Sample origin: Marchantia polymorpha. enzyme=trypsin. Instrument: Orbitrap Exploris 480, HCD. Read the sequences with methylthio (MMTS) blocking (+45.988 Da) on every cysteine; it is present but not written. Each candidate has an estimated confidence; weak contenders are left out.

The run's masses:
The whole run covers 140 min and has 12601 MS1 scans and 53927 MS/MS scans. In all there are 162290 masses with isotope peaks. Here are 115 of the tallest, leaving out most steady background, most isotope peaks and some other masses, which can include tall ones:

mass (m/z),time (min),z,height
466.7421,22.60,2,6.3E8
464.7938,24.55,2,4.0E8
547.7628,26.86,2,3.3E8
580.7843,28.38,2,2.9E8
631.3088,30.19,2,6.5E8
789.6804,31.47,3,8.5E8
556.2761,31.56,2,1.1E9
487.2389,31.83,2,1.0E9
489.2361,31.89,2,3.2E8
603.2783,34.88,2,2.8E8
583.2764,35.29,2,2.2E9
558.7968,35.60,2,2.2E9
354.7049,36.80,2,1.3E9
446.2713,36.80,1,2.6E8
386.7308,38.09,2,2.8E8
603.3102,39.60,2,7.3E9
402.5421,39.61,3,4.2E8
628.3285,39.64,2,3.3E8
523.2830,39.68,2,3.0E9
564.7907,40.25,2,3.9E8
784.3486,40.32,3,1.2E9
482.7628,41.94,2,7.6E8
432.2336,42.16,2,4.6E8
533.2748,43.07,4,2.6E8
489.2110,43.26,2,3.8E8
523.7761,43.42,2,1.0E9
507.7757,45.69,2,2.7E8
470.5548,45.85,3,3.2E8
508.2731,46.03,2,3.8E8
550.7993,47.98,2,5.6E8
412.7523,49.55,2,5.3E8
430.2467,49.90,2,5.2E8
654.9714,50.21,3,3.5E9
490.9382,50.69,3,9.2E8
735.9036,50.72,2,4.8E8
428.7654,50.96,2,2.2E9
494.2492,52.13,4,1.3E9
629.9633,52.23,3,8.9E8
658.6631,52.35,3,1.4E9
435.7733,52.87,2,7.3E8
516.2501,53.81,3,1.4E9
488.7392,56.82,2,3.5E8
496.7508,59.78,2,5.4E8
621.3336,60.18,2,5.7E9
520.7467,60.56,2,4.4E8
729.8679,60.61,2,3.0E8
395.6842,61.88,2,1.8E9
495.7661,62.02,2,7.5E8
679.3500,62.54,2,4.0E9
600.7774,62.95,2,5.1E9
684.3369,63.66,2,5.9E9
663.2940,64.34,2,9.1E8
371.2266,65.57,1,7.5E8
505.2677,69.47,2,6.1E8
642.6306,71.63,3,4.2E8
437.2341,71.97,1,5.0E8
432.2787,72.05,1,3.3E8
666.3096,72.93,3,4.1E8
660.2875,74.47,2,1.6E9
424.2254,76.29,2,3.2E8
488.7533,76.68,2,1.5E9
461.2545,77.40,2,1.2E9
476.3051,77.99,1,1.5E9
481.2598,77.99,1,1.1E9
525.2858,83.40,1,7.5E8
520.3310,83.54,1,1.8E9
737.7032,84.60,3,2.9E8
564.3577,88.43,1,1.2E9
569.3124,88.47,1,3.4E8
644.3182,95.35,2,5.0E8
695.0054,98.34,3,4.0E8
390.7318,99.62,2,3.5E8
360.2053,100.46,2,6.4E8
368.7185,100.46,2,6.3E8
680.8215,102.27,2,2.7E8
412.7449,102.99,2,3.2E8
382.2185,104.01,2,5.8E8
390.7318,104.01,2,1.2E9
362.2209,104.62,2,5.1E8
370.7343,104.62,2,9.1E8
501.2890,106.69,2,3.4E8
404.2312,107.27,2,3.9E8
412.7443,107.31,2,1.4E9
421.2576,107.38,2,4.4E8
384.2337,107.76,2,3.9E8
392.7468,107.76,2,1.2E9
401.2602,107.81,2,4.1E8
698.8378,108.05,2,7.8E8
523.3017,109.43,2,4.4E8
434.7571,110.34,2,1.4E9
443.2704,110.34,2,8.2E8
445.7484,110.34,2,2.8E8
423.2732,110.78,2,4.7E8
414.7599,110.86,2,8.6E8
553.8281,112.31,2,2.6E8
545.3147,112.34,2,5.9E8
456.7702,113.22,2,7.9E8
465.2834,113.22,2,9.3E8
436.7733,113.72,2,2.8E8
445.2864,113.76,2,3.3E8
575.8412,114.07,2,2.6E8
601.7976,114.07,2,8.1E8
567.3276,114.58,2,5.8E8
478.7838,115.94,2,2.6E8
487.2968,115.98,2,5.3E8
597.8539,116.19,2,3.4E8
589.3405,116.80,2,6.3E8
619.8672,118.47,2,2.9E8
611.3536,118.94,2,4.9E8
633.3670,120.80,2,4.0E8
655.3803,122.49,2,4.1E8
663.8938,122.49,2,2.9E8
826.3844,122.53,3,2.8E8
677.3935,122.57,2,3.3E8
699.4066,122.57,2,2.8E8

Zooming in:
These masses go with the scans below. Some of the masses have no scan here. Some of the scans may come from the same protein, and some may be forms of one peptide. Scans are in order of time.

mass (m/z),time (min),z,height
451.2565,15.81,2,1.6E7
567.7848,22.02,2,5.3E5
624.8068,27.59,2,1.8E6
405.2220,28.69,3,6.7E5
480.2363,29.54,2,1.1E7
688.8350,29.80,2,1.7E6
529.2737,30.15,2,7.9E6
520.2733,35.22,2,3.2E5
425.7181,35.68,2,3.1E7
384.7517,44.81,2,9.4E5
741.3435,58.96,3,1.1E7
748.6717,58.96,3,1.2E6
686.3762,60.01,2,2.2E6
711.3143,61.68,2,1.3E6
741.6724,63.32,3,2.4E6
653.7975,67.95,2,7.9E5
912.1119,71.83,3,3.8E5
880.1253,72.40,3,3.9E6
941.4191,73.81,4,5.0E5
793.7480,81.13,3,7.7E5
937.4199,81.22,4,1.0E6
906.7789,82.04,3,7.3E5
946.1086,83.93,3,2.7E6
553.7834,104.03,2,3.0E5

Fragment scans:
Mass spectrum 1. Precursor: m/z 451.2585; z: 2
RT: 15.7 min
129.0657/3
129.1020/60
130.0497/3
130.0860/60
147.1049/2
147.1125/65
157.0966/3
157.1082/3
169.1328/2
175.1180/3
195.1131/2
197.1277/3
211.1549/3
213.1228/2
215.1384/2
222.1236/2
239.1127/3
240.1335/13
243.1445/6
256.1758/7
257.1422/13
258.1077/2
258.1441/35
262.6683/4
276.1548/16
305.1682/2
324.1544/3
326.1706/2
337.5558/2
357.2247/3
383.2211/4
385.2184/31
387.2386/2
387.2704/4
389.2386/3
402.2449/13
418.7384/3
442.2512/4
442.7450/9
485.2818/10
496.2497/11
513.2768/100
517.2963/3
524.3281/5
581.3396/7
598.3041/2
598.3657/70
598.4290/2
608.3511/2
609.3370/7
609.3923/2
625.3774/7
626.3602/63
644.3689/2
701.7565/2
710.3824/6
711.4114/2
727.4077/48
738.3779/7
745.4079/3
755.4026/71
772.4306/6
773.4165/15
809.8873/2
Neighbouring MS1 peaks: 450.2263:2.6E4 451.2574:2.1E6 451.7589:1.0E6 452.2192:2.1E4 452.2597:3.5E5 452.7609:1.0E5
Top candidate: RVEQLEK
Certainty: almost certain, 99%
Peak assignments: 147.11 is y1+ | 276.15 is y2+ | 389.24 is y3+ | 517.30 is y4+ | 745.41 is y6+ | 256.18 is b2+ | 385.22 is b3+ | 513.28 is b4+ | 257.14 is b4++ | 626.36 is b5+ | 755.40 is b6+ | 129.10 is y1-H2O+ | 130.09 is y1-NH3+ | 258.14 is y2-H2O+ | 496.25 is b4-NH3+ | 608.35 is b5-H2O+ | 609.34 is b5-NH3+ | 305.17 is b5-NH3++ | 738.38 is b6-NH3+ | 357.22 is a3+ | 485.28 is a4+ | 598.37 is a5+ | 727.41 is a6+ | 442.25 is parent-H2O++ | 442.75 is parent-NH3++ | 258.11 is int. EQ

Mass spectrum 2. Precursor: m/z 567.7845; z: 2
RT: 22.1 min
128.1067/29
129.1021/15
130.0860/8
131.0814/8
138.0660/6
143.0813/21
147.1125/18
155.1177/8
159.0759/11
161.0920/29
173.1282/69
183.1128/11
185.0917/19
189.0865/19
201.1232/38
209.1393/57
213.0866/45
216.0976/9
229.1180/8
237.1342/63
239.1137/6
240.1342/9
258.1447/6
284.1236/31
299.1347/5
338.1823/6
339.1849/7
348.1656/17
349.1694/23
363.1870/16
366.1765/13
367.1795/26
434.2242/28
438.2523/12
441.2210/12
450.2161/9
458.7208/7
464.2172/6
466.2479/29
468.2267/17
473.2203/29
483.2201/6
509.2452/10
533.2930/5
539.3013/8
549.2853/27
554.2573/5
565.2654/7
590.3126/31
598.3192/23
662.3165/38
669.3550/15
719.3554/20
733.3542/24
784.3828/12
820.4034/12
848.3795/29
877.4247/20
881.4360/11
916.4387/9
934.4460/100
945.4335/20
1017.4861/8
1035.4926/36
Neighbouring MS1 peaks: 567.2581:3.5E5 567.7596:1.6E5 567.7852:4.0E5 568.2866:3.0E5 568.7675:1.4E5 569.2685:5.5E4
Top candidate: VTGGTEGVASEK
Certainty: almost certain, 99%
Peak assignments: 147.11 is y1+ | 363.19 is y3+ | 434.22 is y4+ | 533.29 is y5+ | 590.31 is y6+ | 719.36 is y7+ | 820.40 is y8+ | 877.42 is y9+ | 934.45 is y10+ | 1035.49 is y11+ | 201.12 is b2+ | 258.14 is b3+ | 129.10 is y1-H2O+ | 130.09 is y1-NH3+ | 916.44 is y10-H2O+ | 458.72 is y10-H2O++ | 1017.49 is y11-H2O+ | 509.25 is y11-H2O++ | 183.11 is b2-H2O+ | 240.13 is b3-H2O+ | 173.13 is a2+ | 216.10 is int. TGG

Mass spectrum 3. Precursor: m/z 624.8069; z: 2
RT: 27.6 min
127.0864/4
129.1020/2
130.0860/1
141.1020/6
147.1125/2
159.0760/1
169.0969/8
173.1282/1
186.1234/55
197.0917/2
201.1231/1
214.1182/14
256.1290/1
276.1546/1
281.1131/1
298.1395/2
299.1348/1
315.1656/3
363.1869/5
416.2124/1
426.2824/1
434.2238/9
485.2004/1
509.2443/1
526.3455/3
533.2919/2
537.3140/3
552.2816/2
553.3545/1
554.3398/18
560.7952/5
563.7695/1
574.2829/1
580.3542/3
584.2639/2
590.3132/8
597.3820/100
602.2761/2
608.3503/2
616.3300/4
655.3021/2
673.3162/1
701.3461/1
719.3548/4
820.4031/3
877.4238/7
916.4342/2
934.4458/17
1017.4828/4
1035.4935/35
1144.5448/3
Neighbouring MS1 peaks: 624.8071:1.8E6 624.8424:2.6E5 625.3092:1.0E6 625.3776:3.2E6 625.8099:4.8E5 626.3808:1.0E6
Compared with scan 2, this peptide measures about 114.04 Da heavier. The peaks in common include that scan's y4+, y5+, y6+, y7+, y8+, y9+, y10+ and y11+. Moved by the same mass: scan 2's b2+ to 315.17 (b3+ here).
Top candidate: NVTGGTEGVASEK
Certainty: almost certain, 99%
Peak assignments: 147.11 is y1+ | 276.15 is y2+ | 363.19 is y3+ | 434.22 is y4+ | 533.29 is y5+ | 590.31 is y6+ | 719.35 is y7+ | 820.40 is y8+ | 877.42 is y9+ | 934.45 is y10+ | 1035.49 is y11+ | 214.12 is b2+ | 315.17 is b3+ | 129.10 is y1-H2O+ | 130.09 is y1-NH3+ | 416.21 is y4-H2O+ | 701.35 is y7-H2O+ | 916.43 is y10-H2O+ | 1017.48 is y11-H2O+ | 509.24 is y11-H2O++ | 197.09 is b2-NH3+ | 298.14 is b3-NH3+ | 186.12 is a2+ | 159.08 is int. TG | 173.13 is int. VT-CO | 201.12 is int. VT

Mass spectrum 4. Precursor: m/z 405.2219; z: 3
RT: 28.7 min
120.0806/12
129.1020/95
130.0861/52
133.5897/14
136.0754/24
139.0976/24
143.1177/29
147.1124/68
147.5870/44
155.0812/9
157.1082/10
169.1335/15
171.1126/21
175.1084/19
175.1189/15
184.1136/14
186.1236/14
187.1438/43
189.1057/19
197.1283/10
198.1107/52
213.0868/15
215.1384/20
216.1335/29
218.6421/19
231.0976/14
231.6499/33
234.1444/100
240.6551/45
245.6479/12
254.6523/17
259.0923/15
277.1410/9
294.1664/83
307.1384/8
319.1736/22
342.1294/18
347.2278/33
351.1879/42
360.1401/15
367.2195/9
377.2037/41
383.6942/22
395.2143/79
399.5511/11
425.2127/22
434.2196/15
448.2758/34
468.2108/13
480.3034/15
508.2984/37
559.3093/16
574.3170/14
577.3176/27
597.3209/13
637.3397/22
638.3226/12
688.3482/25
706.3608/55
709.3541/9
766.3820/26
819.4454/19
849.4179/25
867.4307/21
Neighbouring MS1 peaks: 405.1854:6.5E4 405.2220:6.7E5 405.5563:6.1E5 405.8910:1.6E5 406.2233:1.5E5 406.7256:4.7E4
Top candidate: RHTLEETLSK
Certainty: almost certain, 99%
Peak assignments: 147.11 is y1+ | 234.14 is y2+ | 347.23 is y3+ | 448.28 is y4+ | 577.32 is y5+ | 706.36 is y6+ | 819.45 is y7+ | 294.17 is b2+ | 147.59 is b2++ | 395.21 is b3+ | 198.11 is b3++ | 508.30 is b4+ | 254.65 is b4++ | 637.34 is b5+ | 319.17 is b5++ | 766.38 is b6+ | 383.69 is b6++ | 867.43 is b7+ | 434.22 is b7++ | 129.10 is y1-H2O+ | 130.09 is y1-NH3+ | 216.13 is y2-H2O+ | 559.31 is y5-H2O+ | 688.35 is y6-H2O+ | 277.14 is b2-NH3+ | 377.20 is b3-H2O+ | 189.11 is b3-H2O++ | 245.65 is b4-H2O++ | 849.42 is b7-H2O+ | 425.21 is b7-H2O++ | 367.22 is a3+ | 480.30 is a4+ | 187.14 is int. TL-CO | 197.13 is int. TL-H2O | 213.09 is int. ET-H2O | 215.14 is int. TL | 231.10 is int. ET | 259.09 is int. EE | 342.13 is int. EET-H2O | 360.14 is int. EET

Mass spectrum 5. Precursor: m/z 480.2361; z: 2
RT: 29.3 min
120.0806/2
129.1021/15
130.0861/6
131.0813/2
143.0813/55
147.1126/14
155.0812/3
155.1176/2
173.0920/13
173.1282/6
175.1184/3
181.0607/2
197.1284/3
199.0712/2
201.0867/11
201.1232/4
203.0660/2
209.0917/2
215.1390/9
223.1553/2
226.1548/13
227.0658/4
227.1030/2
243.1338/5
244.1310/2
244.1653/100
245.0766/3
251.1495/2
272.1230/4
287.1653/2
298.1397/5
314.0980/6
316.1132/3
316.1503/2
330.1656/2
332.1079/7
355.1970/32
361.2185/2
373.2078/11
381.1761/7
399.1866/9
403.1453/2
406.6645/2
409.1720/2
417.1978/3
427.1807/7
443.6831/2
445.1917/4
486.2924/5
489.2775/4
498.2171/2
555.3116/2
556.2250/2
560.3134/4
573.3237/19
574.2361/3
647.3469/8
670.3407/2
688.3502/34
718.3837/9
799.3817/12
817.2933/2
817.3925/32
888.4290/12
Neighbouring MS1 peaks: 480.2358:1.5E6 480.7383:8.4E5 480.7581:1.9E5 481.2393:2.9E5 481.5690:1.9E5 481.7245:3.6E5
Top candidate: AAEDSIEPK
Certainty: almost certain, 99%
Peak assignments: 147.11 is y1+ | 244.17 is y2+ | 373.21 is y3+ | 486.29 is y4+ | 573.32 is y5+ | 287.17 is y5++ | 688.35 is y6+ | 817.39 is y7+ | 888.43 is y8+ | 143.08 is b2+ | 272.12 is b3+ | 129.10 is y1-H2O+ | 130.09 is y1-NH3+ | 226.15 is y2-H2O+ | 355.20 is y3-H2O+ | 555.31 is y5-H2O+ | 670.34 is y6-H2O+ | 799.38 is y7-H2O+ | 244.13 is a3+ | 173.09 is int. AE-CO | 173.13 is int. SI-CO | 201.09 is int. AE | 201.12 is int. SI | 203.07 is int. DS | 209.09 is int. EP-H2O | 215.14 is int. IE-CO | 227.07 is int. ED-H2O | 227.10 is int. EP | 243.13 is int. IE | 245.08 is int. ED | 298.14 is int. DSI-H2O | 314.10 is int. EDS-H2O | 316.11 is int. AED | 316.15 is int. DSI | 330.17 is int. SIE | 332.11 is int. EDS | 403.15 is int. AEDS | 445.19 is int. EDSI

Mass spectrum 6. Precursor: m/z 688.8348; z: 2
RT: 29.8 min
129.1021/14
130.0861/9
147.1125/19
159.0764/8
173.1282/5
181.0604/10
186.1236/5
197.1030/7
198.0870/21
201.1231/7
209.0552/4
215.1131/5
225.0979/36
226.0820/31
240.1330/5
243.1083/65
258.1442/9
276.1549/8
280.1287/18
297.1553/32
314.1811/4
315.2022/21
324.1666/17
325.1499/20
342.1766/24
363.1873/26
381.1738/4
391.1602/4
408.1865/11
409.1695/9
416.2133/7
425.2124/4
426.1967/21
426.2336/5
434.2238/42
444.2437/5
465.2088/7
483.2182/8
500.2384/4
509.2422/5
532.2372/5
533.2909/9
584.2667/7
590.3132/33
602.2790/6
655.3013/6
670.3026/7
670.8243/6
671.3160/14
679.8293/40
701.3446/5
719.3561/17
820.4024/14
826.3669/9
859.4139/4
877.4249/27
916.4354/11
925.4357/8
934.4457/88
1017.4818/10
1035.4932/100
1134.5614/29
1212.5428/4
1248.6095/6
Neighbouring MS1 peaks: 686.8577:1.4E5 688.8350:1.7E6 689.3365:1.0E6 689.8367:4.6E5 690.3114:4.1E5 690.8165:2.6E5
Against scan 3, this peptide measures about 128.06 Da heavier. Recurring here: scan 3's y4+, y5+, y6+, y7+, y8+, y9+, y10+ and y11+. Moved by the same mass: scan 3's b2+ to 342.18 (b3+ here).
Top candidate: QNVTGGTEGVASEK
Certainty: almost certain, 99%
Peak assignments: 147.11 is y1+ | 276.15 is y2+ | 363.19 is y3+ | 434.22 is y4+ | 533.29 is y5+ | 590.31 is y6+ | 719.36 is y7+ | 820.40 is y8+ | 877.42 is y9+ | 934.45 is y10+ | 1035.49 is y11+ | 1134.56 is y12+ | 1248.61 is y13+ | 243.11 is b2+ | 342.18 is b3+ | 129.10 is y1-H2O+ | 130.09 is y1-NH3+ | 258.14 is y2-H2O+ | 416.21 is y4-H2O+ | 701.34 is y7-H2O+ | 859.41 is y9-H2O+ | 916.44 is y10-H2O+ | 1017.48 is y11-H2O+ | 509.24 is y11-H2O++ | 225.10 is b2-H2O+ | 226.08 is b2-NH3+ | 324.17 is b3-H2O+ | 325.15 is b3-NH3+ | 425.21 is b4-H2O+ | 426.20 is b4-NH3+ | 483.22 is b5-NH3+ | 826.37 is b9-H2O+ | 925.44 is b10-H2O+ | 1212.54 is b13-H2O+ | 215.11 is a2+ | 314.18 is a3+ | 679.83 is parent-H2O++ | 159.08 is int. TG | 173.13 is int. VT-CO | 201.12 is int. VT

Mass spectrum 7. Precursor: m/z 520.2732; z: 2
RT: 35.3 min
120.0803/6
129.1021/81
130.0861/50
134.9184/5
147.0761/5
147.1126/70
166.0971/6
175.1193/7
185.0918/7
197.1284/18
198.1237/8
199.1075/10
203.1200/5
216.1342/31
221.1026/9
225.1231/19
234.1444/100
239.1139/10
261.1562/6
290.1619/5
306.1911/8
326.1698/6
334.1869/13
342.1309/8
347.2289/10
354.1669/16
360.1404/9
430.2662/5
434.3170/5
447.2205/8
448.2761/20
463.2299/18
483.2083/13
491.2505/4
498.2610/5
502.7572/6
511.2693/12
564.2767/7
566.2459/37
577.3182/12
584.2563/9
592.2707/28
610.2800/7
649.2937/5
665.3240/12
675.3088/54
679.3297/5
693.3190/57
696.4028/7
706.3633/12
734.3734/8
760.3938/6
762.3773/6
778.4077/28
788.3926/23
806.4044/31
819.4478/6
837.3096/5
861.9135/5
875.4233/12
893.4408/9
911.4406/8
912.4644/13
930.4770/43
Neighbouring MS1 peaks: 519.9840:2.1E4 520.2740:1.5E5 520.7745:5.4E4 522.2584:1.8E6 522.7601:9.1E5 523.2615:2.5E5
Against scan 4, this peptide measures about 174.11 Da lighter. Recurring here: scan 4's y1+, y2+, y3+, y4+, y5+, y6+ and y7+. Moved by the same mass: scan 4's b3+ to 221.10 (b2+ here), b4+ to 334.19 (b3+ here), b5+ to 463.23 (b4+ here), b6+ to 592.27 (b5+ here), b7+ to 693.32 (b6+ here).
Top candidate: HT(-h2o)LEETLSK
Certainty: more likely than not, 80%
Peak assignments: 147.11 is y1+ | 234.14 is y2+ | 347.23 is y3+ | 448.28 is y4+ | 577.32 is y5+ | 706.36 is y6+ | 819.45 is y7+ | 221.10 is b2+ | 334.19 is b3+ | 463.23 is b4+ | 592.27 is b5+ | 693.32 is b6+ | 806.40 is b7+ | 893.44 is b8+ | 447.22 is b8++ | 129.10 is y1-H2O+ | 130.09 is y1-NH3+ | 216.13 is y2-H2O+ | 430.27 is y4-H2O+ | 675.31 is b6-H2O+ | 788.39 is b7-H2O+ | 875.42 is b8-H2O+ | 306.19 is a3+ | 564.28 is a5+ | 665.32 is a6+ | 778.41 is a7+ | 511.27 is parent-H2O++ | 197.13 is int. T(-h2o)L | 326.17 is int. T(-h2o)LE | 342.13 is int. EET-H2O | 360.14 is int. EET

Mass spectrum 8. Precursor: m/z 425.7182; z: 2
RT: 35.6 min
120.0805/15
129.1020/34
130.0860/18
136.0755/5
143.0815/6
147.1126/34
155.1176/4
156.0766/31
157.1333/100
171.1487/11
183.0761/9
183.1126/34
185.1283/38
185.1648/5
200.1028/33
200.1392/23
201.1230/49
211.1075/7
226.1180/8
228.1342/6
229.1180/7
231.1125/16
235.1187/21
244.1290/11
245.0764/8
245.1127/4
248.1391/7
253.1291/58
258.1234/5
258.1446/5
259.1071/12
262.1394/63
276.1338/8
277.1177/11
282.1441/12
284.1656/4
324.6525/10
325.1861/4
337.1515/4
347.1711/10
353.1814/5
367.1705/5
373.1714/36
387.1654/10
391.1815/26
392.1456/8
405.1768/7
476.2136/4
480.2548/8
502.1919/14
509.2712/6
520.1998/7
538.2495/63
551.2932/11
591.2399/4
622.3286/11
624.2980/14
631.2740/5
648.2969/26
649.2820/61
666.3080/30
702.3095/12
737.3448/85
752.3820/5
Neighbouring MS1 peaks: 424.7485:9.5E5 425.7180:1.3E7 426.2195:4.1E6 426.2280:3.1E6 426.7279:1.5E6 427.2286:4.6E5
Top candidate: LAQFEDK
Certainty: almost certain, 99%
Peak assignments: 147.11 is y1+ | 262.14 is y2+ | 391.18 is y3+ | 538.25 is y4+ | 666.31 is y5+ | 737.34 is y6+ | 185.13 is b2+ | 129.10 is y1-H2O+ | 130.09 is y1-NH3+ | 244.13 is y2-H2O+ | 245.11 is y2-NH3+ | 373.17 is y3-H2O+ | 648.30 is y5-H2O+ | 649.28 is y5-NH3+ | 324.65 is y5-H2O++ | 157.13 is a2+ | 200.10 is int. AQ | 245.08 is int. ED | 248.14 is int. QF-CO | 259.11 is int. FE-H2O | 276.13 is int. QF | 277.12 is int. FE | 347.17 is int. AQF | 387.17 is int. QFE-H2O | 392.15 is int. FED | 405.18 is int. QFE | 476.21 is int. AQFE | 520.20 is int. QFED | 120.08 is immonium F

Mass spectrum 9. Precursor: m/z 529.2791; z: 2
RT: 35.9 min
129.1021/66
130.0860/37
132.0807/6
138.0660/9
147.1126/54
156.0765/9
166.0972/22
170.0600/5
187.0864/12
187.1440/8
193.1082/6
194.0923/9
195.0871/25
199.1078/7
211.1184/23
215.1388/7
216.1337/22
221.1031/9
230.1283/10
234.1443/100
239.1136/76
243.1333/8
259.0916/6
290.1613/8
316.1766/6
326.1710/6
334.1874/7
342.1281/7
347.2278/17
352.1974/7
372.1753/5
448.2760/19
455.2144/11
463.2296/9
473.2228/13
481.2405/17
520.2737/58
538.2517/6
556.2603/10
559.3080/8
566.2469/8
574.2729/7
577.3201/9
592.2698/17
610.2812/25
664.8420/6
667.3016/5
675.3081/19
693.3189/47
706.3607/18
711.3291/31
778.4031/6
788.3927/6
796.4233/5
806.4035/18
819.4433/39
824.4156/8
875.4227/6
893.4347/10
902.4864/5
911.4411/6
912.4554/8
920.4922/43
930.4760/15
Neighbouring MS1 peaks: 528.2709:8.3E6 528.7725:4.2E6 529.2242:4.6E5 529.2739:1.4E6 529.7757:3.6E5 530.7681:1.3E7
Compared with scan 4, this peptide measures about 156.10 Da lighter. The peaks in common include scan 4's y1+, y2+, y3+, y4+, y5+, y6+ and y7+. Shifted by that mass: that scan's b3+ to 239.11 (b2+ here), b4+ to 352.20 (b3+ here), b5+ to 481.24 (b4+ here), b6+ to 610.28 (b5+ here), b7+ to 711.33 (b6+ here).
Top candidate: HTLEETLSK
Certainty: almost certain, 99%
Peak assignments: 147.11 is y1+ | 234.14 is y2+ | 347.23 is y3+ | 448.28 is y4+ | 577.32 is y5+ | 706.36 is y6+ | 819.44 is y7+ | 920.49 is y8+ | 239.11 is b2+ | 352.20 is b3+ | 481.24 is b4+ | 610.28 is b5+ | 711.33 is b6+ | 824.42 is b7+ | 911.44 is b8+ | 129.10 is y1-H2O+ | 130.09 is y1-NH3+ | 216.13 is y2-H2O+ | 559.31 is y5-H2O+ | 902.49 is y8-H2O+ | 221.10 is b2-H2O+ | 334.19 is b3-H2O+ | 463.23 is b4-H2O+ | 592.27 is b5-H2O+ | 693.32 is b6-H2O+ | 806.40 is b7-H2O+ | 893.43 is b8-H2O+ | 211.12 is a2+ | 796.42 is a7+ | 520.27 is parent-H2O++ | 187.14 is int. TL-CO | 215.14 is int. TL | 243.13 is int. LE | 259.09 is int. EE | 372.18 is int. LEE | 473.22 is int. TLEE

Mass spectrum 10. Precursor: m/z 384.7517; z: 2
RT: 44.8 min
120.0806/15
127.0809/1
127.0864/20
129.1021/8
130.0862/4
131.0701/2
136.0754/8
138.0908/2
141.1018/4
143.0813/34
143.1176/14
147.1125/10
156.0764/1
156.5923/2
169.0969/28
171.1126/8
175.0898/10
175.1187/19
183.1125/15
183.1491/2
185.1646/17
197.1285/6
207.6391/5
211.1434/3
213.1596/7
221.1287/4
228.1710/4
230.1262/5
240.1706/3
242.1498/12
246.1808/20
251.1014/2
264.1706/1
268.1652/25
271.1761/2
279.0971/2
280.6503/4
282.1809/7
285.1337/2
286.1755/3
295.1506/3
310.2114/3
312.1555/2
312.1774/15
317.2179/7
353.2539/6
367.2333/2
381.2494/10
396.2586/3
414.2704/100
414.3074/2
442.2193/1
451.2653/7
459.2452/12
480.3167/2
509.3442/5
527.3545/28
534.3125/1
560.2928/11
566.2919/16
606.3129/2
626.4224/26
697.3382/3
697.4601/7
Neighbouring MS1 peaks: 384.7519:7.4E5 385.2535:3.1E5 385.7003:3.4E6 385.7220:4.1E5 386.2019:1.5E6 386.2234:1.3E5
Top candidate: AAVLPAVK
Certainty: almost certain, 99%
Peak assignments: 147.11 is y1+ | 246.18 is y2+ | 317.22 is y3+ | 414.27 is y4+ | 207.64 is y4++ | 527.35 is y5+ | 626.42 is y6+ | 697.46 is y7+ | 143.08 is b2+ | 242.15 is b3+ | 129.10 is y1-H2O+ | 130.09 is y1-NH3+ | 228.17 is y2-H2O+ | 396.26 is y4-H2O+ | 141.10 is int. PA-CO | 143.12 is int. AV-CO | 169.10 is int. PA | 171.11 is int. AV | 183.15 is int. LP-CO | 185.16 is int. VL-CO | 211.14 is int. LP | 213.16 is int. VL | 268.17 is int. PAV | 282.18 is int. LPA | 310.21 is int. VLP | 381.25 is int. AVLP

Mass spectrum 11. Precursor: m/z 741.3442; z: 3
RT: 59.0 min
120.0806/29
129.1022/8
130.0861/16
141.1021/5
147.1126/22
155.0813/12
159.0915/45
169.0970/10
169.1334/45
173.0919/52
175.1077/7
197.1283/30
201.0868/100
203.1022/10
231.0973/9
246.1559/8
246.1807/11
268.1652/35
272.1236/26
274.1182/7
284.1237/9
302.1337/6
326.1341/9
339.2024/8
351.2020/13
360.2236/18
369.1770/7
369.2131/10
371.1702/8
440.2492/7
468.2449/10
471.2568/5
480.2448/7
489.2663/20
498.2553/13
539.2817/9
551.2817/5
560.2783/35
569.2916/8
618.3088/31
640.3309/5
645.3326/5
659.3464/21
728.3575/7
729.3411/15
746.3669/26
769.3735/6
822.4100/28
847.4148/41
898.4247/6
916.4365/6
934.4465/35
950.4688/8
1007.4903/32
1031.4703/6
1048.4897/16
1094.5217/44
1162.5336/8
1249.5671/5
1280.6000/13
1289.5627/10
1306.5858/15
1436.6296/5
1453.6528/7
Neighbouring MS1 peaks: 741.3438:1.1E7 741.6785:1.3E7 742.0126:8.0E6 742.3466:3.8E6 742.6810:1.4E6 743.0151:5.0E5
Top candidate: AEAPVATEFGSNNSTQEENVK
Certainty: almost certain, 99%
Peak assignments: 147.11 is y1+ | 246.18 is y2+ | 360.22 is y3+ | 489.27 is y4+ | 618.31 is y5+ | 746.37 is y6+ | 847.41 is y7+ | 934.45 is y8+ | 1048.49 is y9+ | 1162.53 is y10+ | 1249.57 is y11+ | 1306.59 is y12+ | 1453.65 is y13+ | 201.09 is b2+ | 272.12 is b3+ | 369.18 is b4+ | 468.24 is b5+ | 539.28 is b6+ | 640.33 is b7+ | 769.37 is b8+ | 916.44 is b9+ | 129.10 is y1-H2O+ | 130.09 is y1-NH3+ | 471.26 is y4-H2O+ | 728.36 is y6-H2O+ | 729.34 is y6-NH3+ | 1031.47 is y9-NH3+ | 1289.56 is y12-NH3+ | 1436.63 is y13-NH3+ | 898.42 is b9-H2O+ | 173.09 is a2+ | 440.25 is a5+ | 141.10 is int. AP-CO | 169.10 is int. AP | 169.13 is int. PV-CO | 197.13 is int. PV | 203.10 is int. TE-CO | 231.10 is int. TE | 268.17 is int. APV | 284.12 is int. ATE-H2O | 302.13 is int. ATE | 339.20 is int. APVA | 369.21 is int. PVAT | 498.26 is int. PVATE | 120.08 is immonium F

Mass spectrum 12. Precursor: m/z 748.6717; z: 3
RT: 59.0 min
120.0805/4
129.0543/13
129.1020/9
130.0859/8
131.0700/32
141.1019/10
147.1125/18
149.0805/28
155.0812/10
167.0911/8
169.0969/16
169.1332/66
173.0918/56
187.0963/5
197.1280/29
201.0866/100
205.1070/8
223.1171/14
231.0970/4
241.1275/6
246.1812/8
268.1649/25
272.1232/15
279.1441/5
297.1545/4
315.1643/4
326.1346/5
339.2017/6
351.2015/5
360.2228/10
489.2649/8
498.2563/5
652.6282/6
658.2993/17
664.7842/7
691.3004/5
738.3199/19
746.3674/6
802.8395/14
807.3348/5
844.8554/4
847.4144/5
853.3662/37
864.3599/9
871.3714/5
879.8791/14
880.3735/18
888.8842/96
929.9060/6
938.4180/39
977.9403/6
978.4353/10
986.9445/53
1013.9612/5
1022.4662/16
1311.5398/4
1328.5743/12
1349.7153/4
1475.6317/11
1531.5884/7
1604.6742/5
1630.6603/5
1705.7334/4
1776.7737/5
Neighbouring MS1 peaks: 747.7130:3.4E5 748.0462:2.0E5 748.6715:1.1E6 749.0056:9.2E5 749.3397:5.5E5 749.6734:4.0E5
Top candidate: no confident match

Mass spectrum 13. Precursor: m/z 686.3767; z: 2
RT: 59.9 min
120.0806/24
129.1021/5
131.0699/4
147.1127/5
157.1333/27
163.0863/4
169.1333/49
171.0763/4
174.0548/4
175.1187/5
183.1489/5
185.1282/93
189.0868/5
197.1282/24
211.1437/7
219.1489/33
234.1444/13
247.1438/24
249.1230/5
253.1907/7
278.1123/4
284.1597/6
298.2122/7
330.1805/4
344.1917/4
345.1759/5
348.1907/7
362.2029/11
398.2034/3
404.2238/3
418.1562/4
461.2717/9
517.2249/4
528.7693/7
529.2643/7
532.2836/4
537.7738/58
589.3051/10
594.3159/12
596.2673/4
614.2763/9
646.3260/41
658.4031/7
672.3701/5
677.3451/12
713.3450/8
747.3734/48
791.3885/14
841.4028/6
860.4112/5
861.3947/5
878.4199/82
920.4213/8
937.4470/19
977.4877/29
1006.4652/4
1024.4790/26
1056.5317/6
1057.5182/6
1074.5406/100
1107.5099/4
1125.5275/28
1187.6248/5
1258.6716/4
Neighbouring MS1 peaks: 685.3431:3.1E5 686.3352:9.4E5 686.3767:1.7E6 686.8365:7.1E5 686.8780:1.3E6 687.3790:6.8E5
Top candidate: IALPVSNSEVQSK
Certainty: almost certain, 99%
Peak assignments: 147.11 is y1+ | 234.14 is y2+ | 362.20 is y3+ | 461.27 is y4+ | 677.35 is y6+ | 791.39 is y7+ | 878.42 is y8+ | 977.49 is y9+ | 1074.54 is y10+ | 537.77 is y10++ | 1187.62 is y11+ | 594.32 is y11++ | 1258.67 is y12+ | 185.13 is b2+ | 298.21 is b3+ | 129.10 is y1-H2O+ | 344.19 is y3-H2O+ | 345.18 is y3-NH3+ | 860.41 is y8-H2O+ | 861.39 is y8-NH3+ | 1056.53 is y10-H2O+ | 1057.52 is y10-NH3+ | 528.77 is y10-H2O++ | 529.26 is y10-NH3++ | 157.13 is a2+ | 169.13 is int. PV-CO | 183.15 is int. LP-CO | 197.13 is int. PV | 211.14 is int. LP | 284.16 is int. PVS | 398.20 is int. PVSN | 418.16 is int. SNSE | 614.28 is int. PVSNSE

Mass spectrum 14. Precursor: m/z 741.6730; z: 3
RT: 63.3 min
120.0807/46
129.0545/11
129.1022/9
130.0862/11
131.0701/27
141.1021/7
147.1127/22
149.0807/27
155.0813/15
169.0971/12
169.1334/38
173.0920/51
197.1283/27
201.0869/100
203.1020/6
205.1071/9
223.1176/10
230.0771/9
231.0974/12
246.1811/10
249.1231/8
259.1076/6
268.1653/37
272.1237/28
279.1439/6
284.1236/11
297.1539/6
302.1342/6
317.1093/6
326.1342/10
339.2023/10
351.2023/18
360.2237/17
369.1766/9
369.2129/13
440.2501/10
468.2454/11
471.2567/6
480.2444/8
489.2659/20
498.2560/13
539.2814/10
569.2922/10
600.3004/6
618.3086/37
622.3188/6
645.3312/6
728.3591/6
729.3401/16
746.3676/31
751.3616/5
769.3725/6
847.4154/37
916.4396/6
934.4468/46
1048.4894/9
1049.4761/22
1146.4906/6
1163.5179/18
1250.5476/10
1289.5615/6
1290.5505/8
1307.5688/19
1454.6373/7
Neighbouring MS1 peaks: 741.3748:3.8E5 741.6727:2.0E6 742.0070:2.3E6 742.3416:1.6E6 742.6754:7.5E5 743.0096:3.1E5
Relative to scan 11, this peptide measures about 0.99 Da heavier. Recurring here: scan 11's y1+, y2+, y3+, y4+, y5+, y6+, y7+ and y8+. Shifted by that mass: that scan's y9+ to 1049.48, y10+ to 1163.52, y11+ to 1250.55, y12+ to 1307.57, y13+ to 1454.64.
Top candidate: AEAPVATEFGSNN(deam)STQEENVK
Certainty: more likely than not, 75%
Next best: AEAPVATEFGSN(deam)NSTQEENVK, less likely, 25%
Peak assignments, assuming the first: 147.11 is y1+ | 246.18 is y2+ | 360.22 is y3+ | 489.27 is y4+ | 618.31 is y5+ | 746.37 is y6+ | 847.42 is y7+ | 934.45 is y8+ | 1049.48 is y9+ | 1163.52 is y10+ | 1250.55 is y11+ | 1307.57 is y12+ | 1454.64 is y13+ | 201.09 is b2+ | 272.12 is b3+ | 369.18 is b4+ | 468.25 is b5+ | 539.28 is b6+ | 769.37 is b8+ | 916.44 is b9+ | 1289.56 is b13+ | 129.10 is y1-H2O+ | 130.09 is y1-NH3+ | 471.26 is y4-H2O+ | 600.30 is y5-H2O+ | 728.36 is y6-H2O+ | 729.34 is y6-NH3+ | 1146.49 is y10-NH3+ | 1290.55 is y12-NH3+ | 622.32 is b7-H2O+ | 751.36 is b8-H2O+ | 173.09 is a2+ | 440.25 is a5+ | 141.10 is int. AP-CO | 169.10 is int. AP | 169.13 is int. PV-CO | 197.13 is int. PV | 203.10 is int. TE-CO | 230.08 is int. NN(deam) | 231.10 is int. TE | 268.17 is int. APV | 284.12 is int. ATE-H2O | 302.13 is int. ATE | 317.11 is int. SNN(deam) | 339.20 is int. APVA | 369.21 is int. PVAT | 498.26 is int. PVATE | 120.08 is immonium F

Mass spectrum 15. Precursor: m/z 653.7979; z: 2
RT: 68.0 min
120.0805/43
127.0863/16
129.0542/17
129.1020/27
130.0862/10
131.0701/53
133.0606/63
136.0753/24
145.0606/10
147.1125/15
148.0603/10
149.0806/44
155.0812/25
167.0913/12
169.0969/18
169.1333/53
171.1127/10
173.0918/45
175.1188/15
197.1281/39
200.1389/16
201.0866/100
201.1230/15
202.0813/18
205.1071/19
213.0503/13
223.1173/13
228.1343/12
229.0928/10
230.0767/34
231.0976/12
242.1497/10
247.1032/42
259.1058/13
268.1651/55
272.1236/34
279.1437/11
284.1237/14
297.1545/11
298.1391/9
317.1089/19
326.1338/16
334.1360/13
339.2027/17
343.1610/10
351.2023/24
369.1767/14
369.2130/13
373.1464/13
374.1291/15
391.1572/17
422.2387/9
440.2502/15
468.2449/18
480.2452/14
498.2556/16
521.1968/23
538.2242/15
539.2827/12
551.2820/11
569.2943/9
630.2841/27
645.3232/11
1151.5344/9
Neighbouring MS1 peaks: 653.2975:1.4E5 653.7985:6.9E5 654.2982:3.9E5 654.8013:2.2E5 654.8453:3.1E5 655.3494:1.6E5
Compared with scan 11, this peptide measures about 915.43 Da lighter. Shared peaks include that scan's b2+, b3+, b4+, b5+ and b6+. Shifted by that mass: scan 11's y9+ to 133.06 (y1+ here), y10+ to 247.10 (y2+ here), y11+ to 334.14 (y3+ here), y12+ to 391.16 (y4+ here), y13+ to 538.22 (y5+ here).
Top candidate: AEAPVATEFGSNN
Certainty: almost certain, 99%
Peak assignments: 133.06 is y1+ | 247.10 is y2+ | 334.14 is y3+ | 391.16 is y4+ | 538.22 is y5+ | 201.09 is b2+ | 272.12 is b3+ | 369.18 is b4+ | 468.24 is b5+ | 539.28 is b6+ | 229.09 is y2-H2O+ | 230.08 is y2-NH3+ | 317.11 is y3-NH3+ | 373.15 is y4-H2O+ | 374.13 is y4-NH3+ | 521.20 is y5-NH3+ | 173.09 is a2+ | 440.25 is a5+ | 259.11 is int. GSN | 268.17 is int. APV | 298.14 is int. EAP | 339.20 is int. APVA | 369.21 is int. PVAT | 498.26 is int. PVATE | 645.32 is int. PVATEF | 120.08 is immonium F

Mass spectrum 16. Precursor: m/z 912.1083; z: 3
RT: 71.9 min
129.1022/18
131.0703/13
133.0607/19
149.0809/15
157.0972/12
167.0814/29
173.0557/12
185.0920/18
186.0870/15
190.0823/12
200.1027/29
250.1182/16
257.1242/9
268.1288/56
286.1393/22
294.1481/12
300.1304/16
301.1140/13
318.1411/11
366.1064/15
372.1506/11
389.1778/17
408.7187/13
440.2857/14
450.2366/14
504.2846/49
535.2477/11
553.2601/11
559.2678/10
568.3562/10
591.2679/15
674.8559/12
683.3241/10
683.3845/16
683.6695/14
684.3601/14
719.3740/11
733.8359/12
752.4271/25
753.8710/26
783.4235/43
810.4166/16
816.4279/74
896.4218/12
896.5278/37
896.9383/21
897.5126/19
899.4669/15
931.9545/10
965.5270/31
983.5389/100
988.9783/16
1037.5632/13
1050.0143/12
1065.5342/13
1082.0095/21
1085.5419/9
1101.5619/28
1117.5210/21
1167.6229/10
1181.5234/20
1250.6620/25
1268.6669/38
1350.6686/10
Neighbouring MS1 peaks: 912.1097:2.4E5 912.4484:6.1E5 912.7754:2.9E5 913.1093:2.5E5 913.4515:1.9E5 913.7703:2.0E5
Top candidate: KPVEETVLSPSTPSTPST(ph)PGGTPLM(ox)K
Certainty: more likely than not, 75%
Next best: KPVEETVLSPSTPSTPS(ph)TPGGTPLM(ox)K, less likely, 5%; KPVEETVLSPSTPST(ph)PSTPGGTPLM(ox)K, less likely, 5%
Peak assignments, assuming the first: 294.15 is y2+ | 504.28 is y4+ | 719.37 is y7+ | 816.43 is y8+ | 408.72 is y8++ | 1181.52 is y11+ | 591.27 is y11++ | 733.84 is y14++ | 684.36 is b6+ | 783.42 is b7+ | 983.54 is b9+ | 1167.62 is b11+ | 1268.67 is b12+ | 129.10 is y1-H2O+ | 440.29 is y4-CH4SO+ | 752.43 is y8-CH4SO+ | 899.47 is y9-H3PO4+ | 450.24 is y9-H3PO4++ | 1117.52 is y11-CH4SO+ | 559.27 is y11-CH4SO++ | 965.53 is b9-H2O+ | 1250.66 is b12-H2O+ | 674.86 is b13-NH3++ | 268.13 is int. PST-H2O | 286.14 is int. PST | 366.11 is int. PST(ph)

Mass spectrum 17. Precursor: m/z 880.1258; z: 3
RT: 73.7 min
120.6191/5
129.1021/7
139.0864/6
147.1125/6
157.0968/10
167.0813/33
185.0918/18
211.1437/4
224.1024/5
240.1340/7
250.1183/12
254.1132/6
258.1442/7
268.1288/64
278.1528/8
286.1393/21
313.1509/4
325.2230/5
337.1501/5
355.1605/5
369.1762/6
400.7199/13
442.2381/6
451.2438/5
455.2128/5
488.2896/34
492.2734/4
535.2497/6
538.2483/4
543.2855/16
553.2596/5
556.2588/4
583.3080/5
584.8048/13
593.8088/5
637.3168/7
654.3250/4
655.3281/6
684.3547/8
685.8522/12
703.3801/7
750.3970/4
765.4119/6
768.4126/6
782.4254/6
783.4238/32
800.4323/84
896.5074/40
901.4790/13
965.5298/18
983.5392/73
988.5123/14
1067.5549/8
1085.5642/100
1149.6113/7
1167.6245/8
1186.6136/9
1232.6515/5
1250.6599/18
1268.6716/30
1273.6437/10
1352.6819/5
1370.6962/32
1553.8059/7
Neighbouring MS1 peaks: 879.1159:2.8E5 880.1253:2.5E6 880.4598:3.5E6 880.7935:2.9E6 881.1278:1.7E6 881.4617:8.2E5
Top candidate: KPVEETVLSPSTPSTPSTPGGTPLMK
Certainty: almost certain, 99%
Peak assignments: 147.11 is y1+ | 278.15 is y2+ | 488.29 is y4+ | 703.38 is y7+ | 800.43 is y8+ | 400.72 is y8++ | 901.48 is y9+ | 451.24 is y9++ | 988.51 is y10+ | 1085.56 is y11+ | 543.29 is y11++ | 1186.61 is y12+ | 593.81 is y12++ | 1273.64 is y13+ | 1370.70 is y14+ | 685.85 is y14++ | 325.22 is b3+ | 583.31 is b5+ | 684.35 is b6+ | 783.42 is b7+ | 896.51 is b8+ | 983.54 is b9+ | 492.27 is b9++ | 1167.62 is b11+ | 1268.67 is b12+ | 1553.81 is b15+ | 129.10 is y1-H2O+ | 782.43 is y8-H2O+ | 442.24 is y9-H2O++ | 1067.55 is y11-H2O+ | 584.80 is y12-H2O++ | 1352.68 is y14-H2O+ | 765.41 is b7-H2O+ | 965.53 is b9-H2O+ | 1149.61 is b11-H2O+ | 1250.66 is b12-H2O+ | 157.10 is int. SP-CO | 167.08 is int. SP-H2O | 185.09 is int. SP | 211.14 is int. PL | 268.13 is int. PST-H2O | 286.14 is int. PST | 313.15 is int. TPGG | 455.21 is int. PVEE | 556.26 is int. PVEET | 655.33 is int. PVEETV

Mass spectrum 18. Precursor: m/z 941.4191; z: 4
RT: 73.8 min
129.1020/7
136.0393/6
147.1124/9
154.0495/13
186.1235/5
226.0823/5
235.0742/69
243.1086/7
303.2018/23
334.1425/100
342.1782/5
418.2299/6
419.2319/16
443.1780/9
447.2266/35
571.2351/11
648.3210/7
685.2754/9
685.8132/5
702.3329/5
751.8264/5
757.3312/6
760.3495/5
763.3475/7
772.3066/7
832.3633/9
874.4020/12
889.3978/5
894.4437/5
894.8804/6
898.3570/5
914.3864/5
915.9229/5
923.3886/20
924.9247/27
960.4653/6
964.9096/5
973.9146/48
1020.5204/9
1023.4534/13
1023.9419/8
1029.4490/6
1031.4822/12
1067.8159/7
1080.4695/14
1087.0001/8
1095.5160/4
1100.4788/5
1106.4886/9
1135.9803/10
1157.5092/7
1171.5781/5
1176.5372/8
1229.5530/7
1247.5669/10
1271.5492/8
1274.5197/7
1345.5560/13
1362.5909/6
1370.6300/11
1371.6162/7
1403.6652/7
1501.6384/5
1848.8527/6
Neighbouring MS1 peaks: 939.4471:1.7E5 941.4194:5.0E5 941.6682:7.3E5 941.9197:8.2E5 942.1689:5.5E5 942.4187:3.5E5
Top candidate: SM(ox)VLPSEEQNSSGLQNVTGGTEGVASEKS(ph)DTEDGVK
Certainty: highly likely, 95%
Peak assignments: 147.11 is y1+ | 303.20 is y3+ | 418.23 is y4+ | 648.32 is y6+ | 763.35 is y7+ | 1274.52 is y11+ | 1345.56 is y12+ | 1501.64 is y14+ | 894.88 is y17++ | 923.39 is y18++ | 973.91 is y19++ | 1023.45 is y20++ | 1080.47 is y21++ | 1229.55 is y24++ | 235.07 is b2+ | 334.14 is b3+ | 447.23 is b4+ | 760.35 is b7+ | 889.40 is b8+ | 1362.59 is b13+ | 129.10 is y1-H2O+ | 832.36 is y8-H3PO4+ | 960.47 is y9-H3PO4+ | 1176.54 is y11-H3PO4+ | 1247.57 is y12-H3PO4+ | 1403.67 is y14-H3PO4+ | 702.33 is y14-H3PO4++ | 874.40 is y18-H3PO4++ | 914.39 is y18-H2O++ | 1848.85 is y19-H3PO4+ | 924.92 is y19-H3PO4++ | 964.91 is y19-H2O++ | 1031.48 is y21-H3PO4++ | 1095.52 is y22-H3PO4++ | 1135.98 is y22-NH3++ | 419.23 is a4+ | 243.11 is int. QN | 342.18 is int. QNV | 443.18 is int. PSEE | 571.24 is int. PSEEQ | 685.28 is int. PSEEQN

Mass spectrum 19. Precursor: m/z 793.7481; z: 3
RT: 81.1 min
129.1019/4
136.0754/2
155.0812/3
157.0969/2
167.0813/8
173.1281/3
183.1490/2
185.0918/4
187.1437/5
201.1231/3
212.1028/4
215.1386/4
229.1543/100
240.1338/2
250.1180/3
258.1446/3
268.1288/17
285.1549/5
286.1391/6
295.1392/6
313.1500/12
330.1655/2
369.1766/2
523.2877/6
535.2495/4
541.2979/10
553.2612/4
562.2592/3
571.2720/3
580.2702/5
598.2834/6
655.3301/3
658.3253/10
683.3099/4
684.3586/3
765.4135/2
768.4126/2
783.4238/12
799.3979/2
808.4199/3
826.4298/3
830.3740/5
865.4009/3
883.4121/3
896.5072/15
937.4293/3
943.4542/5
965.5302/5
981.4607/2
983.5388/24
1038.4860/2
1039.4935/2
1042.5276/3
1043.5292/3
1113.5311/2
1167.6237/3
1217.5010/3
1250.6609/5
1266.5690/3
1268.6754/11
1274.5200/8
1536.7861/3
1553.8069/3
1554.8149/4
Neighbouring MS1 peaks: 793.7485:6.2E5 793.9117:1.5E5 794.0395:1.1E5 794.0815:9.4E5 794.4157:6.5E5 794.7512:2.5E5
Relative to scan 17, the neutral mass is about 259.13 Da lighter. The peaks in common include scan 17's b6+, b7+, b8+, b9+, b11+, b12+ and b15+. Moved by the same mass: scan 17's y4+ to 229.15 (y2+ here), y8+ to 541.30 (y6+ here), y11+ to 826.43 (y9+ here).
Top candidate: KPVEETVLSPSTPSTPSTPGGTPL
Certainty: highly likely, 90%
Peak assignments: 229.15 is y2+ | 541.30 is y6+ | 826.43 is y9+ | 684.36 is b6+ | 783.42 is b7+ | 896.51 is b8+ | 983.54 is b9+ | 1167.62 is b11+ | 1268.68 is b12+ | 1553.81 is b15+ | 523.29 is y6-H2O+ | 808.42 is y9-H2O+ | 765.41 is b7-H2O+ | 965.53 is b9-H2O+ | 1250.66 is b12-H2O+ | 1536.79 is b15-NH3+ | 155.08 is int. PG | 157.10 is int. SP-CO | 167.08 is int. SP-H2O | 173.13 is int. TV-CO | 185.09 is int. SP | 201.12 is int. TV | 212.10 is int. PGG | 268.13 is int. PST-H2O | 286.14 is int. PST | 313.15 is int. TPGG | 330.17 is int. ETV | 571.27 is int. PSTPST | 655.33 is int. PVEETV | 1554.81 is b15+ M+1

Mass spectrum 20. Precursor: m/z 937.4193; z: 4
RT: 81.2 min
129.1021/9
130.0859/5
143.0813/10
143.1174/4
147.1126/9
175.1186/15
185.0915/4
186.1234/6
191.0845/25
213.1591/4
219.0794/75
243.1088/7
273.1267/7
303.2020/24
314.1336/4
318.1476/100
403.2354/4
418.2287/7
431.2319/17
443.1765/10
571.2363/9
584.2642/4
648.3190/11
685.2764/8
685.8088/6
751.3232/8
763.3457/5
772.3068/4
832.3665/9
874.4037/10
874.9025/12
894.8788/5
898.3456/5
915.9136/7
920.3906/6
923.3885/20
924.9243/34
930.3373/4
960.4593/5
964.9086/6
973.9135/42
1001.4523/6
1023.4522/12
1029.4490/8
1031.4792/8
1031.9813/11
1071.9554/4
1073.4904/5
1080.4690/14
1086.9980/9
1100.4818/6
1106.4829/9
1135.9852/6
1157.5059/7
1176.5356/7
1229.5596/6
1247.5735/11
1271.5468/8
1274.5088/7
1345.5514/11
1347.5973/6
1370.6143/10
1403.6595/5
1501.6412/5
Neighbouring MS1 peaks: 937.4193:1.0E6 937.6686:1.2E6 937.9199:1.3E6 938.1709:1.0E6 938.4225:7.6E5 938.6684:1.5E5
Relative to scan 18, this peptide measures about 16.00 Da lighter. The peaks in common include scan 18's y12+, y14+, y17++, y18++, y19++, y20++, y21++ and y24++. Moved by the same mass: scan 18's b2+ to 219.08, b3+ to 318.15, b4+ to 431.23.
Top candidate: SMVLPSEEQNSSGLQNVTGGTEGVASEKS(ph)DTEDGVK
Certainty: almost certain, 98%
Peak assignments: 147.11 is y1+ | 303.20 is y3+ | 418.23 is y4+ | 648.32 is y6+ | 763.35 is y7+ | 930.34 is y8+ | 1274.51 is y11+ | 1345.55 is y12+ | 1501.64 is y14+ | 751.32 is y14++ | 894.88 is y17++ | 923.39 is y18++ | 973.91 is y19++ | 1023.45 is y20++ | 1080.47 is y21++ | 1229.56 is y24++ | 219.08 is b2+ | 318.15 is b3+ | 431.23 is b4+ | 1001.45 is b9+ | 129.10 is y1-H2O+ | 130.09 is y1-NH3+ | 832.37 is y8-H3PO4+ | 960.46 is y9-H3PO4+ | 1176.54 is y11-H3PO4+ | 1247.57 is y12-H3PO4+ | 1403.66 is y14-H3PO4+ | 874.40 is y18-H3PO4++ | 924.92 is y19-H3PO4++ | 964.91 is y19-H2O++ | 1031.48 is y21-H3PO4++ | 1071.96 is y21-NH3++ | 1135.99 is y22-NH3++ | 1271.55 is b12-H2O+ | 191.08 is a2+ | 403.24 is a4+ | 185.09 is int. PS | 213.16 is int. VL | 243.11 is int. QN | 314.13 is int. PSE | 443.18 is int. PSEE | 571.24 is int. PSEEQ | 685.28 is int. PSEEQN | 874.90 is y18-H3PO4++ M+1 | 1031.98 is y21-H3PO4++ M+1

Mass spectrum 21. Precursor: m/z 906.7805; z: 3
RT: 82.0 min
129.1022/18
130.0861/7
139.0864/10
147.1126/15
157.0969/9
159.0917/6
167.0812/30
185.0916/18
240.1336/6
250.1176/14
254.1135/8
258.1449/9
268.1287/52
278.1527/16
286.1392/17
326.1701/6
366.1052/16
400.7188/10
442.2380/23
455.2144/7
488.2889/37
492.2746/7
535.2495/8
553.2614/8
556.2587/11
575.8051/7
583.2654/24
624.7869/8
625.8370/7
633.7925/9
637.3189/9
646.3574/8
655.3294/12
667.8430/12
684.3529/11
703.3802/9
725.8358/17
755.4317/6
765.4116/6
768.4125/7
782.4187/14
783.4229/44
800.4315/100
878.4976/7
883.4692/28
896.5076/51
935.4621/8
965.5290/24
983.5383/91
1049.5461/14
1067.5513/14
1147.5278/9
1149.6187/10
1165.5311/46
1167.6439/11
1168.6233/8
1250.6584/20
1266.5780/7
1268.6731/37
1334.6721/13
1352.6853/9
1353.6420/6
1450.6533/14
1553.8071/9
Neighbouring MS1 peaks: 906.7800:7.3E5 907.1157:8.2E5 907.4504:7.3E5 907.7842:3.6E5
Against scan 17, this peptide measures about 79.96 Da heavier. Shared peaks include scan 17's b12+, b15+, y1+, y2+, y4+, y7+, y8+ and y8++. Moved by the same mass, divided by the ion's charge: scan 17's y11+ to 1165.53, y11++ to 583.27, y12+ to 1266.58, y12++ to 633.79, y14+ to 1450.65.
Top candidate: KPVEETVLSPSTPSTPST(ph)PGGTPLMK
Certainty: almost certain, 98%
Peak assignments: 147.11 is y1+ | 278.15 is y2+ | 488.29 is y4+ | 646.36 is y6+ | 703.38 is y7+ | 800.43 is y8+ | 400.72 is y8++ | 1165.53 is y11+ | 583.27 is y11++ | 1266.58 is y12+ | 633.79 is y12++ | 1450.65 is y14+ | 725.84 is y14++ | 684.35 is b6+ | 783.42 is b7+ | 896.51 is b8+ | 983.54 is b9+ | 492.27 is b9++ | 1268.67 is b12+ | 1553.81 is b15+ | 129.10 is y1-H2O+ | 130.09 is y1-NH3+ | 782.42 is y8-H2O+ | 883.47 is y9-H3PO4+ | 442.24 is y9-H3PO4++ | 1067.55 is y11-H3PO4+ | 1147.53 is y11-H2O+ | 624.79 is y12-H2O++ | 1352.69 is y14-H3PO4+ | 765.41 is b7-H2O+ | 878.50 is b8-H2O+ | 965.53 is b9-H2O+ | 1149.62 is b11-H2O+ | 575.81 is b11-NH3++ | 1250.66 is b12-H2O+ | 625.84 is b12-H2O++ | 755.43 is a7+ | 157.10 is int. SP-CO | 167.08 is int. SP-H2O | 185.09 is int. SP | 268.13 is int. PST-H2O | 286.14 is int. PST | 326.17 is int. PVE | 366.11 is int. PST(ph) | 455.21 is int. PVEE | 556.26 is int. PVEET | 655.33 is int. PVEETV

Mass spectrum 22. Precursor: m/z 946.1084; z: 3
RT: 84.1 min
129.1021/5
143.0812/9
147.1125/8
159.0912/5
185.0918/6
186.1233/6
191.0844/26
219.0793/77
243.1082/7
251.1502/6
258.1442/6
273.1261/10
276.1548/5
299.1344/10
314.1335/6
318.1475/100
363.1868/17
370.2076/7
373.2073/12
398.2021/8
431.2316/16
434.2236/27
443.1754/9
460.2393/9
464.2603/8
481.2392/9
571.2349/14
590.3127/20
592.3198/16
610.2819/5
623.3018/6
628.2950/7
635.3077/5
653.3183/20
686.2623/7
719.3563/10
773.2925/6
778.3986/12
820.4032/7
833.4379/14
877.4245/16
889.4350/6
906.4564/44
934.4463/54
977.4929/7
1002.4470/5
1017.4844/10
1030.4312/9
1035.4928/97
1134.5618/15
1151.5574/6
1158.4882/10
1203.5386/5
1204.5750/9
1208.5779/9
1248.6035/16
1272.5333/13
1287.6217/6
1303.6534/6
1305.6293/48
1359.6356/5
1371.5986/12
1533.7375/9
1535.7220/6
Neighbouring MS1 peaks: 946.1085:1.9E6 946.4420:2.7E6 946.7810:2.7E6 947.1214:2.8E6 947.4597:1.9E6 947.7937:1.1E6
Against scan 6, the neutral mass is about 1459.65 Da heavier. The peaks in common include scan 6's y6+, y7+, y8+, y9+, y10+, y11+, y12+ and y13+.
Top candidate: SMVLPSEEQ(deam)NSSGLQNVTGGTEGVASEK
Certainty: about even, 50%
Next best: SMVLPSEEQN(deam)SSGLQNVTGGTEGVASEK, less likely, 30%
Peak assignments, assuming the first: 147.11 is y1+ | 276.15 is y2+ | 363.19 is y3+ | 434.22 is y4+ | 590.31 is y6+ | 719.36 is y7+ | 820.40 is y8+ | 877.42 is y9+ | 934.45 is y10+ | 1035.49 is y11+ | 1134.56 is y12+ | 1248.60 is y13+ | 219.08 is b2+ | 318.15 is b3+ | 431.23 is b4+ | 1002.45 is b9+ | 129.10 is y1-H2O+ | 258.14 is y2-H2O+ | 1017.48 is y11-H2O+ | 1359.64 is y14-NH3+ | 1272.53 is b12-H2O+ | 191.08 is a2+ | 185.09 is int. PS | 243.11 is int. QN | 314.13 is int. PSE | 443.18 is int. PSEE | 686.26 is int. PSEEQ(deam)N

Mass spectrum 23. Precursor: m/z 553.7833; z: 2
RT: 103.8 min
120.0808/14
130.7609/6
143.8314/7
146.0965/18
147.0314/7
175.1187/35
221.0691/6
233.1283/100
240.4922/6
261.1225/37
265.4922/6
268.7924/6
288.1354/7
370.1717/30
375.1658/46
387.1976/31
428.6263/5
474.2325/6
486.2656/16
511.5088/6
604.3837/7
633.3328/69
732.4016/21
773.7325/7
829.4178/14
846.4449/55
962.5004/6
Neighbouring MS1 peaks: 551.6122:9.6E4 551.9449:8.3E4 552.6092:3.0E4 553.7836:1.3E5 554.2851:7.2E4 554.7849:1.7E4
Top candidate: (+26)-SFNVFVPDR
Certainty: highly likely, 85%
Peak assignments: 175.12 is y1+ | 387.20 is y3+ | 486.27 is y4+ | 633.33 is y5+ | 732.40 is y6+ | 846.44 is y7+ | 261.12 is b2+ | 375.17 is b3+ | 474.23 is b4+ | 370.17 is y3-NH3+ | 829.42 is y7-NH3+ | 233.13 is a2+ | 120.08 is immonium F

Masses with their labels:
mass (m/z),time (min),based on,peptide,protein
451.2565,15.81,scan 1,RVEQLEK,Uncharacterized protein (A0A176VCA7)
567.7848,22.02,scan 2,VTGGTEGVASEK,Uncharacterized protein (A0A176VCA7)
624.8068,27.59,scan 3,NVTGGTEGVASEK,Uncharacterized protein (A0A176VCA7)
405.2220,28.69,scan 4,RHTLEETLSK,Uncharacterized protein (A0A176VCA7)
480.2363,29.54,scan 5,AAEDSIEPK,Uncharacterized protein (A0A176VCA7)
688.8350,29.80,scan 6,QNVTGGTEGVASEK,Uncharacterized protein (A0A176VCA7)
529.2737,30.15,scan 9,HTLEETLSK,Uncharacterized protein (A0A176VCA7)
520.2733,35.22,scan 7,HT(-h2o)LEETLSK (uncertain),"Uncharacterized protein (A0A176VCA7), if the peptide is right"
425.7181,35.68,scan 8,LAQFEDK,Uncharacterized protein (A0A176VCA7)
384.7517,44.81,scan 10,AAVLPAVK,Uncharacterized protein (A0A176VCA7)
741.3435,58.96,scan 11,AEAPVATEFGSNNSTQEENVK,Uncharacterized protein (A0A176VCA7)
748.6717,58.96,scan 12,unassigned,-
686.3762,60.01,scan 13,IALPVSNSEVQSK,Uncharacterized protein (A0A176VCA7)
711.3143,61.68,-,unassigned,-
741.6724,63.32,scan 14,AEAPVATEFGSNN(deam)STQEENVK (site uncertain),Uncharacterized protein (A0A176VCA7)
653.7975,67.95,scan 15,AEAPVATEFGSNN,Uncharacterized protein (A0A176VCA7)
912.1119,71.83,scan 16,KPVEETVLSPSTPSTPST(ph)PGGTPLM(ox)K (site uncertain),Uncharacterized protein (A0A176VCA7)
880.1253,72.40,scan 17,KPVEETVLSPSTPSTPSTPGGTPLMK,Uncharacterized protein (A0A176VCA7)
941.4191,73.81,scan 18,SM(ox)VLPSEEQNSSGLQNVTGGTEGVASEKS(ph)DTEDGVK,Uncharacterized protein (A0A176VCA7)
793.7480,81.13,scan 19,KPVEETVLSPSTPSTPSTPGGTPL,Uncharacterized protein (A0A176VCA7)
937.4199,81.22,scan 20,SMVLPSEEQNSSGLQNVTGGTEGVASEKS(ph)DTEDGVK,Uncharacterized protein (A0A176VCA7)
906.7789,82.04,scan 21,KPVEETVLSPSTPSTPST(ph)PGGTPLMK,Uncharacterized protein (A0A176VCA7)
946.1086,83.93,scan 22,SMVLPSEEQ(deam)NSSGLQNVTGGTEGVASEK (uncertain),"Uncharacterized protein (A0A176VCA7), if the peptide is right"
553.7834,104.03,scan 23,(+26)-SFNVFVPDR,Uncharacterized protein (A0A176VCA7)

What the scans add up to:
- Scans 1, 2, 3, 4, 5, 6, 8, 9, 10, 11, 13, 14, 15, 16, 17, 18, 19, 20, 21 and 23: 16 peptides of Uncharacterized protein (AXG93_163s1270, A0A176VCA7). These scans cover residues 1034-1069, 1072-1080, 1085-1117, 1119-1125, 1153-1162, 1195-1223 and 1236-1257 of its 1384 residues. Scans 7 and 22 may belong here too.